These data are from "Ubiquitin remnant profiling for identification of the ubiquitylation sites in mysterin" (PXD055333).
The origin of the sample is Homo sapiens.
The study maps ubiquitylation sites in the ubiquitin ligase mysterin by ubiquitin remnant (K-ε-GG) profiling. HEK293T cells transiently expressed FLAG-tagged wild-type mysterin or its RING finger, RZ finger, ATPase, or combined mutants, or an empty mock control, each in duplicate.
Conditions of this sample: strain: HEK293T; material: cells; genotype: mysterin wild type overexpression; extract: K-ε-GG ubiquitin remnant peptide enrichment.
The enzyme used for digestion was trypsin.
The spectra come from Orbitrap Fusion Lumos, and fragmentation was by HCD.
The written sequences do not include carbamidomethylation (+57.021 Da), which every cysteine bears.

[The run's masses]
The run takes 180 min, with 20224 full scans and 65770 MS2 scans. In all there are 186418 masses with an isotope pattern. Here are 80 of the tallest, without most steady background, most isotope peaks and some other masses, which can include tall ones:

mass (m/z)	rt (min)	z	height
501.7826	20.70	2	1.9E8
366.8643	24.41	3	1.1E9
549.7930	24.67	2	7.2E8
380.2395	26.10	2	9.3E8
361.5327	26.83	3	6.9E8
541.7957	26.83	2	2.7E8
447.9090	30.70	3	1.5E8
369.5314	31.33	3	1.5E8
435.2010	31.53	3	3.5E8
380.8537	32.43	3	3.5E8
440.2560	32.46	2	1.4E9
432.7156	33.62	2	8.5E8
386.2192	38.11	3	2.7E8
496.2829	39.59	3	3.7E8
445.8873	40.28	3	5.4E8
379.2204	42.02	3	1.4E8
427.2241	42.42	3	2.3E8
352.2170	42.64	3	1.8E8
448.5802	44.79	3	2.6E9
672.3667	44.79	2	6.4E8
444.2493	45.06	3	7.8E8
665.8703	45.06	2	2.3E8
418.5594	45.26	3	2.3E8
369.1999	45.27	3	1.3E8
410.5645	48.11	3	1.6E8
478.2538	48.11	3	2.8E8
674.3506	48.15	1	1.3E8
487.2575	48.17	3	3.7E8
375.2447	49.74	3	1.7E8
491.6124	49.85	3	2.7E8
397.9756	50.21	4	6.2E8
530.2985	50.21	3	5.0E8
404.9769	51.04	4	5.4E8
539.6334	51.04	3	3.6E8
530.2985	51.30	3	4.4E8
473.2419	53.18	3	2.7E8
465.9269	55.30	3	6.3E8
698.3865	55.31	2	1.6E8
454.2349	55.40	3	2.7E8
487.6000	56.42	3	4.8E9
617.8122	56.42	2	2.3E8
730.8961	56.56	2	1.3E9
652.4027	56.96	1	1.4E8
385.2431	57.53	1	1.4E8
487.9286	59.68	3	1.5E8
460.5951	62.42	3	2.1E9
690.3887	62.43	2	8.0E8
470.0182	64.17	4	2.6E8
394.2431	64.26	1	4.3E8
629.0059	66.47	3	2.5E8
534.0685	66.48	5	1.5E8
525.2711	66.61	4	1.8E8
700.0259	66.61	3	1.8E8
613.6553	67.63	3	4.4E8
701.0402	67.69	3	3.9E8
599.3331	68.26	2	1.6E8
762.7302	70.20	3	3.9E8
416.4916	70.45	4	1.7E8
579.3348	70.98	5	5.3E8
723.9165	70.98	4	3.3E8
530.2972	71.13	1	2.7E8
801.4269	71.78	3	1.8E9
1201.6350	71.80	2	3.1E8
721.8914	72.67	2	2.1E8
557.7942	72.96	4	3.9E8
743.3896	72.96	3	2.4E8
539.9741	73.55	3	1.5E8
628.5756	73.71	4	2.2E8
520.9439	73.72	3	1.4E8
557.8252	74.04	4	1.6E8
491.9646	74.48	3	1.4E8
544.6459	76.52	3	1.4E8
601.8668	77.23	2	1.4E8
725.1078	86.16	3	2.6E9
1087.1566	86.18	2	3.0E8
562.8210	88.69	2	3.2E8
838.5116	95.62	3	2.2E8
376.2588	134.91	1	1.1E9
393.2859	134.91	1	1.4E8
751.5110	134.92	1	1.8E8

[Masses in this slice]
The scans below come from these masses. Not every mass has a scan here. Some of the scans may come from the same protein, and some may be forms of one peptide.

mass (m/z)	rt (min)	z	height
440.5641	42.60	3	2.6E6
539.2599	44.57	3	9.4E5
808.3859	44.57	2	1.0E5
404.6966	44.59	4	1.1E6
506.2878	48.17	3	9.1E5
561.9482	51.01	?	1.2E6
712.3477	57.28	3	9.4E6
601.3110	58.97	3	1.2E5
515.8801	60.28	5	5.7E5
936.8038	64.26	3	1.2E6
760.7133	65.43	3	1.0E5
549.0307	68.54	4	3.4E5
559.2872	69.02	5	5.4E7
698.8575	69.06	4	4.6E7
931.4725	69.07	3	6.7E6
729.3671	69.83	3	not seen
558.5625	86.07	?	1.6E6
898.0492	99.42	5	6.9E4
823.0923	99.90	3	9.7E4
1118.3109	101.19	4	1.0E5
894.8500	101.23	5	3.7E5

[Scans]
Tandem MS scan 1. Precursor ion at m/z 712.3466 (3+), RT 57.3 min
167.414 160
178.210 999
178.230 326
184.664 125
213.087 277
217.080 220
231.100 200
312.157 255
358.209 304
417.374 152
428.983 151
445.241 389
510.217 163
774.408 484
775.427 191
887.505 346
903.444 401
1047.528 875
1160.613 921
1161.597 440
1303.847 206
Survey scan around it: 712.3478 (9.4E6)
Annotation:
- 358.21: y3 +PNK
- 445.24: y4 +S
- 774.41: y6 +SK(gg)
- 887.51: y7 +L
- 1047.53: y8 +C
- 1160.61: y9 +L
- 903.44: y15 2+
- 231.10: b2 +ET
- 213.09: b2-H2O
- 312.16: b3-H2O
- 217.08: internal-SE
Matches:
1. ETVSEESNVLCLSK(gg)SPNK (confidence 0.90)
Source protein: Elongation factor 2 (EEF2, P13639)

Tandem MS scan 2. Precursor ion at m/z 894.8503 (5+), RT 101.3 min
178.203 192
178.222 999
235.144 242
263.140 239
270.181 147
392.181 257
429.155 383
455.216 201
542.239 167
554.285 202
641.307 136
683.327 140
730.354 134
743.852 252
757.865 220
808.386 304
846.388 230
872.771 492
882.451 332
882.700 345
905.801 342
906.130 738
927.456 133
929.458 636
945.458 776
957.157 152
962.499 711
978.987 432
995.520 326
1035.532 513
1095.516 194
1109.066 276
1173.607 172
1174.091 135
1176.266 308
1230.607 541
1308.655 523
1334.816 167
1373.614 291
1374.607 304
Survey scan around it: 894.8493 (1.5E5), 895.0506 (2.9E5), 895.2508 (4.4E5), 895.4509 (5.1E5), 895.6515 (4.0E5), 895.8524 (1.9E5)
Annotation:
- 757.87: y13 2+
- 808.39: y14 2+ +T
- 929.46: y15 2+ +K(gg)
- 978.99: y16 2+ +V
- 1035.53: y17 2+ +L
- 1109.07: y18 2+ +F
- 1230.61: y20 2+ +DQ
- 1308.66: y22 2+ +GV
- 872.77: y22 3+
- 905.80: y23 3+ +V
- 962.50: y25 3+ +GL
- 995.52: y26 3+ +V
- 263.14: b2 +YV
- 392.18: b3 +E
- 846.39: b7
- 945.46: b8 +V
- 1373.61: b12
- 927.46: b8-H2O
- 235.14: a2
- 270.18: internal-IVG
- 429.16: internal-PCGN
- 455.22: internal-PIED
- 542.24: internal-PCGNI
- 554.29: internal-PIEDV
- 641.31: internal-PCGNIV
- 906.13: y23 3+ iso1
- 1374.61: b12 iso1
Matches:
1. YVEPIEDVPCGNIVGLVGVDQFLVK(gg)TGTITTFEHAHNMR (confidence 0.90)
Source protein: Elongation factor 2 (EEF2, P13639)

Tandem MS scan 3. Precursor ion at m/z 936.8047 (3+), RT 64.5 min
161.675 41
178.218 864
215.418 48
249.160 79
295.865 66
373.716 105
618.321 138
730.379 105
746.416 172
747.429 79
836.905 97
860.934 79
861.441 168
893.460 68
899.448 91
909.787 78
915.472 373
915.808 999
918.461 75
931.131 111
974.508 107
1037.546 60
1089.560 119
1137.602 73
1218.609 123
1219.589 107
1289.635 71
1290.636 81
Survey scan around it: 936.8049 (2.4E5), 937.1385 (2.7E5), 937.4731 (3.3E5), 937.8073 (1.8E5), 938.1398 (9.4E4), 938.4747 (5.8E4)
Annotation:
- 618.32: y6
- 746.42: y7 +K
- 373.72: y7 2+
- 861.44: y8 +D
- 974.51: y9 +I
- 1089.56: y10 +D
- 1218.61: y11 +E
- 1289.64: y12 +A
- 730.38: y14 2+ +GL
- 893.46: b6
- 1137.60: b8 +PF
- 249.16: a2
- 915.47: precursor-CH4SO 3+
- 931.13: precursor-NH3 3+
- 915.81: precursor-CH4SO 3+ iso1
- 1290.64: y12 iso1
Matches:
1. LYM(ox)K(gg)ARPFPDGLAEDIDKGEVSAR (confidence 0.90)
Source protein: Elongation factor 2 (EEF2, P13639)

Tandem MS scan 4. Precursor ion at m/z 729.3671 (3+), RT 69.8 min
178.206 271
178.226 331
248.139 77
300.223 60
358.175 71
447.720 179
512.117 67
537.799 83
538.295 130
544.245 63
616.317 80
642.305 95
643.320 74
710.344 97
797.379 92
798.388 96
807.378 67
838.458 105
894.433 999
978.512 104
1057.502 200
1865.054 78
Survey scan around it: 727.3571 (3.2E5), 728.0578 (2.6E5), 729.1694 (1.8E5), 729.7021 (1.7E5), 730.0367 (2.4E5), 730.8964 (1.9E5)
Annotation:
- 710.34: y6
- 797.38: y7 +S
- 894.43: y8 +P
- 447.72: y8 2+
- 1057.50: y9 +Y
- 358.18: b3-NH3
- 544.25: b5-NH3
- 248.14: a2
Matches:
1. QFVADVK(gg)NLYPSSSPYTR (confidence 0.60)
Source protein: Protein SGT1 homolog (SUGT1, Q9Y2Z0), if the peptide is right

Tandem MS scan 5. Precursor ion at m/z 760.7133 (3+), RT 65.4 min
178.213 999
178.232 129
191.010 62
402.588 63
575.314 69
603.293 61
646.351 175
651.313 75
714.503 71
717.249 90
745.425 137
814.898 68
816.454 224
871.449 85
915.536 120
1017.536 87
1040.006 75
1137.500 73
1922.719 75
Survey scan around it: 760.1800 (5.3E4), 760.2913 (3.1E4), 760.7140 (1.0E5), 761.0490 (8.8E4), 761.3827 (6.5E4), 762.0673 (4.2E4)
Annotation:
- 575.31: y4
- 646.35: y5 +A
- 745.43: y6 +V
- 816.45: y7 +A
- 871.45: b7
- 603.29: b10 2+ +GNY
Matches:
1. AYCHILLGNYCVAVADAK(gg)K (confidence 0.85)
Source protein: Protein SGT1 homolog (SUGT1, Q9Y2Z0)

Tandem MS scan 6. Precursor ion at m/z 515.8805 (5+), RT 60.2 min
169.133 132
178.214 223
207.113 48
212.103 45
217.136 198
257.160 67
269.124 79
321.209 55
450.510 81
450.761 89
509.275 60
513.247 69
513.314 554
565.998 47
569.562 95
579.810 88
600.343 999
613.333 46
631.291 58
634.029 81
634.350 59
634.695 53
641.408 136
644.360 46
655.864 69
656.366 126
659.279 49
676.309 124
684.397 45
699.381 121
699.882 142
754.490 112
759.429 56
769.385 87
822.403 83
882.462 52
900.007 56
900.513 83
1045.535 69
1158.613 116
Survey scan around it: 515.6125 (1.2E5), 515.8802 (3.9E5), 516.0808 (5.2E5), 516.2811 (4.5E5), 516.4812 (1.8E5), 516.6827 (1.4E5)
Annotation:
- 513.31: y4
- 257.16: y4 2+
- 641.41: y5 +K
- 321.21: y5 2+
- 754.49: y6 +L
- 900.01: y14 2+
- 600.34: y14 3+
- 634.03: y15 3+ +T
- 513.25: b5
- 676.31: b6 +Y
- 450.76: y7-NH3 2+
- 659.28: b6-NH3
- 217.14: a2
- 212.10: internal-PN
- 269.12: internal-GPN
- 769.39: internal-PGK(gg)KED
- 900.51: y14 2+ iso1
Matches:
1. IMGPNYTPGK(gg)KEDLYLKPIQR (confidence 0.50)
2. IMGPNYTPGKK(gg)EDLYLKPIQR (confidence 0.40)
The fragments leave the site open.
Source protein: Elongation factor 2 (EEF2, P13639)

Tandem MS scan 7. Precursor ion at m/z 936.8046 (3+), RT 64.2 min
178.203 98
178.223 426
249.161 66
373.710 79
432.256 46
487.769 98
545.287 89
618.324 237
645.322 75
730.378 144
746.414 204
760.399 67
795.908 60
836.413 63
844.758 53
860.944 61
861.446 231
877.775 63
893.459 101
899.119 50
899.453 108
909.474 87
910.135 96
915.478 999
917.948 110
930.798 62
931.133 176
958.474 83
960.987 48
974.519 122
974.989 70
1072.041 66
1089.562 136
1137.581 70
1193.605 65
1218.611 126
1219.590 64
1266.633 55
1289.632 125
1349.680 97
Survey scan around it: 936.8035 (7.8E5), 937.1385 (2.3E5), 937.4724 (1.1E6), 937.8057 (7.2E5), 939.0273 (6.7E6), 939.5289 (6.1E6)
The same precursor as scan 3 and at about the same time. Recurring here: that scan's y7, y7 2+, y8, y9, y10, y11, y12 and y14 2+.
Annotation:
- 432.26: y4
- 618.32: y6 +GE
- 746.41: y7 +K
- 373.71: y7 2+
- 861.45: y8 +D
- 974.52: y9 +I
- 487.77: y9 2+
- 1089.56: y10 +D
- 545.29: y10 2+
- 1218.61: y11 +E
- 1289.63: y12 +A
- 645.32: y12 2+
- 730.38: y14 2+ +GL
- 836.41: y16 2+ +PD
- 958.47: y18 2+ +PF
- 1072.04: y20 2+ +AR
- 1266.63: y22 2+ +M(ox)K(gg)
- 844.76: y22 3+
- 893.46: b6
- 1137.58: b8 +PF
- 1349.68: b10 +PD
- 760.40: b12 2+ +GL
- 795.91: b13 2+ +A
- 917.95: b15 2+ +ED
- 249.16: a2
- 915.48: precursor-CH4SO 3+
- 930.80: precursor-H2O 3+
- 931.13: precursor-NH3 3+
Matches:
1. LYM(ox)K(gg)ARPFPDGLAEDIDKGEVSAR (confidence 0.99)
Source protein: Elongation factor 2 (EEF2, P13639)

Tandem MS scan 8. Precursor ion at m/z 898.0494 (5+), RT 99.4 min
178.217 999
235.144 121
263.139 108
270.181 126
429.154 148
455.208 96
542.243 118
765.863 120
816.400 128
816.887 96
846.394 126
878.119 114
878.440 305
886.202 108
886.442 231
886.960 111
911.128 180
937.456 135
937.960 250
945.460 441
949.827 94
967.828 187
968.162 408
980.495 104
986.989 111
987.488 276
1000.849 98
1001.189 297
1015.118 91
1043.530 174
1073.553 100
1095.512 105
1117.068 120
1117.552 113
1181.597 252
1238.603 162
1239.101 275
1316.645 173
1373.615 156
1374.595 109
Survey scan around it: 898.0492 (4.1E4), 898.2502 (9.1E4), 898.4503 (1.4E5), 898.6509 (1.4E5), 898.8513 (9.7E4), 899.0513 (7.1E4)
Relative to scan 2, the neutral mass is about 16.00 Da heavier. Shared peaks include that scan's b2, b7, b8 and b12. Shifted by that mass, divided by the ion's charge: that scan's y13 2+ to 765.86, y15 2+ to 937.46, y16 2+ to 986.99, y17 2+ to 1043.53, y18 2+ to 1117.07.
Annotation:
- 765.86: y13 2+
- 937.46: y15 2+ +K(gg)T
- 986.99: y16 2+ +V
- 1043.53: y17 2+ +L
- 1117.07: y18 2+ +F
- 1238.60: y20 2+ +DQ
- 1316.65: y22 2+ +GV
- 878.12: y22 3+
- 911.13: y23 3+ +V
- 967.83: y25 3+ +GL
- 1000.85: y26 3+ +V
- 263.14: b2 +YV
- 846.39: b7
- 945.46: b8 +V
- 1373.62: b12
- 235.14: a2
- 270.18: internal-IVG
- 429.15: internal-PCGN
- 542.24: internal-PCGNI
- 937.96: y15 2+ iso1
- 968.16: y25 3+ iso1
- 1001.19: y26 3+ iso1
- 1239.10: y20 2+ iso1
Matches:
1. YVEPIEDVPCGNIVGLVGVDQFLVK(gg)TGTITTFEHAHNM(ox)R (confidence 0.90)
Source protein: Elongation factor 2 (EEF2, P13639)

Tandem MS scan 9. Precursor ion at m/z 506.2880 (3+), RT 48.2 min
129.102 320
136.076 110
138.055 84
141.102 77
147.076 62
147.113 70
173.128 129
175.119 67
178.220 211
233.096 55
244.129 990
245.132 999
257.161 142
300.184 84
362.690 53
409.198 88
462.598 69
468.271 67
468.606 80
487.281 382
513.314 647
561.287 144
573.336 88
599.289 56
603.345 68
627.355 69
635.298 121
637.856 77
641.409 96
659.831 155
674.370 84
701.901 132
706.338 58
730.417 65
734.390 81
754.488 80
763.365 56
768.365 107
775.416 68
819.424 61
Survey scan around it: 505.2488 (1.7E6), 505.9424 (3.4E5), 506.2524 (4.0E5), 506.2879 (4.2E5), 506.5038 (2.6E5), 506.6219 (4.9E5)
Annotation:
- 175.12: y1 +R
- 513.31: y4 +PIQ
- 257.16: y4 2+
- 641.41: y5 +K
- 754.49: y6 +L
- 573.34: y9 2+ +DLY
- 637.86: y10 2+ +E
- 763.37: b5
- 136.08: immonium Y
Matches:
1. K(gg)EDLYLKPIQR (confidence 0.99)
Source protein: Elongation factor 2 (EEF2, P13639)

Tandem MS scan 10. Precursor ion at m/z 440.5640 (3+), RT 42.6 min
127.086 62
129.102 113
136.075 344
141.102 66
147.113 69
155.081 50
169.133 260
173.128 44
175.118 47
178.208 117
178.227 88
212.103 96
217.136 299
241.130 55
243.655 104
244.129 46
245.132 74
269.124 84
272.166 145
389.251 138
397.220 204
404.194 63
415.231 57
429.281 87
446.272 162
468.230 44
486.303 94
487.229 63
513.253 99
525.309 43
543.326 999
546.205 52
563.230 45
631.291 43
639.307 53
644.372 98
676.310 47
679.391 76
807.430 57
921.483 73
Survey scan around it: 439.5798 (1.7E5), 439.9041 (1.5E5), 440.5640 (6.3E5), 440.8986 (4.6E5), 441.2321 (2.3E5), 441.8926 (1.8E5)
Annotation:
- 147.11: y1 +K
- 389.25: y2 +K(gg)
- 446.27: y3 +G
- 543.33: y4 +P
- 272.17: y4 2+
- 644.37: y5 +T
- 807.43: y6 +Y
- 921.48: y7 +N
- 245.13: b2 +IM
- 513.25: b5 +GPN
- 676.31: b6 +Y
- 129.10: y1-H2O
- 217.14: a2
- 127.09: internal-GP-CO
- 155.08: internal-GP
- 212.10: internal-PN
- 269.12: internal-GPN
- 397.22: internal-PGK(gg)
- 136.08: immonium Y
Matches:
1. IMGPNYTPGK(gg)K (confidence 0.98)
Source protein: Elongation factor 2 (EEF2, P13639)

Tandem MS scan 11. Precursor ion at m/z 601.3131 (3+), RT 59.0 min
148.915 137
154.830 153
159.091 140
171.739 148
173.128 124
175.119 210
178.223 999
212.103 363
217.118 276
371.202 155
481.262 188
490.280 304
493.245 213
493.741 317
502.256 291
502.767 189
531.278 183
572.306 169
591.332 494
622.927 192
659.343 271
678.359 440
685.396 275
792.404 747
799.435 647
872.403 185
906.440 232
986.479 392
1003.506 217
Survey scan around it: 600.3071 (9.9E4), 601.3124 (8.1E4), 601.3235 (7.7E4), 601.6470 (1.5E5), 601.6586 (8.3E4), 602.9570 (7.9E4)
Annotation:
- 175.12: y1 +R
- 490.28: y4 +AML
- 591.33: y5 +T
- 678.36: y6 +S
- 792.40: y7 +N
- 906.44: y8 +N
- 1003.51: y9 +P
- 502.26: y9 2+
- 572.31: b4
- 685.40: b5 +L
- 799.44: b6 +N
- 986.48: y9-NH3
- 493.25: y9-H2O 2+
- 493.74: y9-NH3 2+
- 212.10: internal-NP
Matches:
1. K(gg)SLELNPNNSTAMLR (confidence 0.99)
Source protein: Protein SGT1 homolog (SUGT1, Q9Y2Z0)

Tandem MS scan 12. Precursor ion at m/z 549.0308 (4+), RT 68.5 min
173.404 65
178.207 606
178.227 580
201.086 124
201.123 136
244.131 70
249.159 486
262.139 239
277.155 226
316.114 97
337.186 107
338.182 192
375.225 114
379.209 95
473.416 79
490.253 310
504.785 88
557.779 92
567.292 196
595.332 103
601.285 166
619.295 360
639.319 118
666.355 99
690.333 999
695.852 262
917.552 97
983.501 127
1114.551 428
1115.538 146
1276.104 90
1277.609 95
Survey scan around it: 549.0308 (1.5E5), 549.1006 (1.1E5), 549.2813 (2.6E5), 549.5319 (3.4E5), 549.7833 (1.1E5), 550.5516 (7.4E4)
Annotation:
- 262.14: y2 +DK
- 375.23: y3 +I
- 490.25: y4 +D
- 619.30: y5 +E
- 690.33: y6 +A
- 277.16: b2 +LY
- 695.85: b11 2+
- 244.13: y2-H2O
- 601.29: y5-H2O
- 249.16: a2
- 201.09: internal-AE
- 316.11: internal-AED
Matches:
1. LYMK(gg)ARPFPDGLAEDIDK (confidence 0.90)
Source protein: Elongation factor 2 (EEF2, P13639)

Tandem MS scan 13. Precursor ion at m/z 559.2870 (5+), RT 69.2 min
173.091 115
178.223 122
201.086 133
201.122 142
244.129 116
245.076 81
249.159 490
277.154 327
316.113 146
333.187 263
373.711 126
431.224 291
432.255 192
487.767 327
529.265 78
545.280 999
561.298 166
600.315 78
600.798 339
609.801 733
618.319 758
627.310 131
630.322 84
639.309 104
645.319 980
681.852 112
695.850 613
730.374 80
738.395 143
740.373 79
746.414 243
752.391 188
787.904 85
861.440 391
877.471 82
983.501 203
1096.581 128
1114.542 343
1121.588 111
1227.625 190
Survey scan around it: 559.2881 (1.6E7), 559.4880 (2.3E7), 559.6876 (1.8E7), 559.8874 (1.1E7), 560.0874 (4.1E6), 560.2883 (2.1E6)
Against scan 7, this peptide measures about 15.99 Da lighter. Recurring here: that scan's y4, y6, y7, y7 2+, y8, y10 2+, y12 2+ and y14 2+. Shifted by that mass, divided by the ion's charge: scan 7's b6 to 877.47, b8 to 1121.59, b12 2+ to 752.39, b13 2+ to 787.90.
Annotation:
- 333.19: y3 +SAR
- 432.26: y4 +V
- 561.30: y5 +E
- 618.32: y6 +G
- 746.41: y7 +K
- 373.71: y7 2+
- 861.44: y8 +D
- 431.22: y8 2+
- 545.28: y10 2+ +DI
- 609.80: y11 2+ +E
- 645.32: y12 2+ +A
- 730.37: y14 2+ +GL
- 277.15: b2 +LY
- 877.47: b6
- 487.77: b7 2+ +P
- 1121.59: b8 +F
- 695.85: b11 2+ +PDG
- 752.39: b12 2+ +L
- 787.90: b13 2+ +A
- 600.80: y11-H2O 2+
- 249.16: a2
- 173.09: internal-AE-CO
- 201.09: internal-AE
- 244.13: internal-DK
- 245.08: internal-ED
- 316.11: internal-AED
- 627.31: internal-PFPDGL
Matches:
1. LYMK(gg)ARPFPDGLAEDIDKGEVSAR (confidence 0.99)
Source protein: Elongation factor 2 (EEF2, P13639)

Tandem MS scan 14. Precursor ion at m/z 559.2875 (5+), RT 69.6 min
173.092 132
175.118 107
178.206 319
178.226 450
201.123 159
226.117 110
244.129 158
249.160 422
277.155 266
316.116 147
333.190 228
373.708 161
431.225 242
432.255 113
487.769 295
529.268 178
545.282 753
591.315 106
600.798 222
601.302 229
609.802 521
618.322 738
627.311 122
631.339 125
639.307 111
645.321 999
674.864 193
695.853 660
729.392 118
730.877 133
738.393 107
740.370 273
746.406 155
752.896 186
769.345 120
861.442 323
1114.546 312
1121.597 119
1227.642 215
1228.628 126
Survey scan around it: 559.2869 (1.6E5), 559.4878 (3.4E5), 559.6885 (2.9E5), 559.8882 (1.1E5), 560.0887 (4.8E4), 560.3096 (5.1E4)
The same precursor as scan 13 and at about the same time. The peaks in common include that scan's y6, y7, y7 2+, y8, y8 2+, y10 2+, y11 2+ and y12 2+.
Annotation:
- 175.12: y1 +R
- 333.19: y3 +SA
- 432.26: y4 +V
- 618.32: y6 +GE
- 746.41: y7 +K
- 373.71: y7 2+
- 861.44: y8 +D
- 431.23: y8 2+
- 545.28: y10 2+ +DI
- 609.80: y11 2+ +E
- 645.32: y12 2+ +A
- 639.31: y18 3+
- 277.16: b2 +LY
- 487.77: b7 2+
- 1121.60: b8 +F
- 695.85: b11 2+ +PDG
- 601.30: y6-NH3
- 729.39: y7-NH3
- 600.80: y11-H2O 2+
- 249.16: a2
- 244.13: internal-DK
- 316.12: internal-AED
- 627.31: internal-PFPDGL
Matches:
1. LYMK(gg)ARPFPDGLAEDIDKGEVSAR (confidence 0.99)
Source protein: Elongation factor 2 (EEF2, P13639)

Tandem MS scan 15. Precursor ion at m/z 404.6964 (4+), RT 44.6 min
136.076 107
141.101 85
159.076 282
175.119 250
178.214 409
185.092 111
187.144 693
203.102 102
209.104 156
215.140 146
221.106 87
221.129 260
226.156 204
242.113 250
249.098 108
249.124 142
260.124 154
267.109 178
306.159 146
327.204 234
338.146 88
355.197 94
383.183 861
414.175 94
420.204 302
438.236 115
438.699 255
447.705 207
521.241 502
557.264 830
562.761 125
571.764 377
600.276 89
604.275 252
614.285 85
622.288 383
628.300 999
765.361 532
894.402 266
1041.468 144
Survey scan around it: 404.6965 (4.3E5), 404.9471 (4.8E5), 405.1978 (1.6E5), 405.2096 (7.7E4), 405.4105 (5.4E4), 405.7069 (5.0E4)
Annotation:
- 175.12: y1 +R
- 306.16: y2 +M
- 420.20: y3 +N
- 557.26: y4 +H
- 628.30: y5 +A
- 765.36: y6 +H
- 383.18: y6 2+
- 894.40: y7 +E
- 447.71: y7 2+
- 1041.47: y8 +F
- 521.24: y8 2+
- 571.76: y9 2+ +T
- 622.29: y10 2+ +T
- 159.08: b2 +TG
- 260.12: b3 +T
- 438.70: y7-H2O 2+
- 562.76: y9-H2O 2+
- 242.11: b3-H2O
- 355.20: b4-H2O
- 185.09: internal-TT-H2O
- 187.14: internal-TI-CO
- 203.10: internal-TT
- 209.10: internal-HA
- 215.14: internal-TI
- 221.13: internal-TF-CO
- 249.10: internal-EH-H2O
- 249.12: internal-TF
- 267.11: internal-EH
- 338.15: internal-EHA
Matches:
1. TGTITTFEHAHNMR (confidence 0.99)
Source protein: Elongation factor 2 (EEF2, P13639)

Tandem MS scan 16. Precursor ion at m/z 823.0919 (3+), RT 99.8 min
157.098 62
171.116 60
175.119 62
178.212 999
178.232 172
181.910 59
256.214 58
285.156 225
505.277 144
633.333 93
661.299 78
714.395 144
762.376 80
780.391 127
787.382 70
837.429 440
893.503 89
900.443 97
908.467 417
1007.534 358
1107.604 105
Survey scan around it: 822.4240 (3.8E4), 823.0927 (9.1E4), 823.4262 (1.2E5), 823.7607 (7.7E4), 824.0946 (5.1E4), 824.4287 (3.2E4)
Annotation:
- 505.28: y4
- 633.33: y5 +Q
- 837.43: y7 +GF
- 908.47: y8 +A
- 1007.53: y9 +V
- 157.10: b2 +GV
- 285.16: b3 +Q
- 900.44: b8-NH3
Matches:
1. GVQYLNEIK(gg)DSVVAGFQWATK (confidence 0.90)
Source protein: Elongation factor 2 (EEF2, P13639)

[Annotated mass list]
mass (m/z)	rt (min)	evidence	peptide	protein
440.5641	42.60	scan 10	IMGPNYTPGK(gg)K	EEF2
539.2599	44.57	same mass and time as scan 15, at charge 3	TGTITTFEHAHNMR	EEF2
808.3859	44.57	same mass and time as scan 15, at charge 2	TGTITTFEHAHNMR	EEF2
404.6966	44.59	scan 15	TGTITTFEHAHNMR	EEF2
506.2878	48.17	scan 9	K(gg)EDLYLKPIQR	EEF2
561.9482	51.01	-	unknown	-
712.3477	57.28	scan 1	ETVSEESNVLCLSK(gg)SPNK	EEF2
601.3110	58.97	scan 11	K(gg)SLELNPNNSTAMLR	SUGT1
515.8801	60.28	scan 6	IMGPNYTPGK(gg)KEDLYLKPIQR (site uncertain)	EEF2
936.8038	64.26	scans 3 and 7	LYM(ox)K(gg)ARPFPDGLAEDIDKGEVSAR	EEF2
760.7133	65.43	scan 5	AYCHILLGNYCVAVADAK(gg)K	SUGT1
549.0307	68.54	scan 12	LYMK(gg)ARPFPDGLAEDIDK	EEF2
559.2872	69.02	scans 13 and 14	LYMK(gg)ARPFPDGLAEDIDKGEVSAR	EEF2
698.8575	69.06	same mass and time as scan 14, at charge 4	LYMK(gg)ARPFPDGLAEDIDKGEVSAR	EEF2
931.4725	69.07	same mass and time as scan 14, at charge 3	LYMK(gg)ARPFPDGLAEDIDKGEVSAR	EEF2
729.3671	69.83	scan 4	QFVADVK(gg)NLYPSSSPYTR (uncertain)	SUGT1, if the peptide is right
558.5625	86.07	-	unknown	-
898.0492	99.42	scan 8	YVEPIEDVPCGNIVGLVGVDQFLVK(gg)TGTITTFEHAHNM(ox)R	EEF2
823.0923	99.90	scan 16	GVQYLNEIK(gg)DSVVAGFQWATK	EEF2
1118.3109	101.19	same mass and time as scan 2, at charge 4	YVEPIEDVPCGNIVGLVGVDQFLVK(gg)TGTITTFEHAHNMR	EEF2
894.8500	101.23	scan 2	YVEPIEDVPCGNIVGLVGVDQFLVK(gg)TGTITTFEHAHNMR	EEF2

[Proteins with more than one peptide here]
- Scans 1, 2, 3, 6, 7, 8, 9, 10, 12, 13, 14, 15 and 16: 9 peptides of Elongation factor 2 (EEF2, P13639). These scans cover residues 429-449, 457-495, 581-598, 602-625 and 668-688 of its 858 residues.
- Scans 5 and 11: 2 peptides of Protein SGT1 homolog (SUGT1, Q9Y2Z0). These scans cover residues 52-84 of its 365 residues. Scan 4 may belong here too.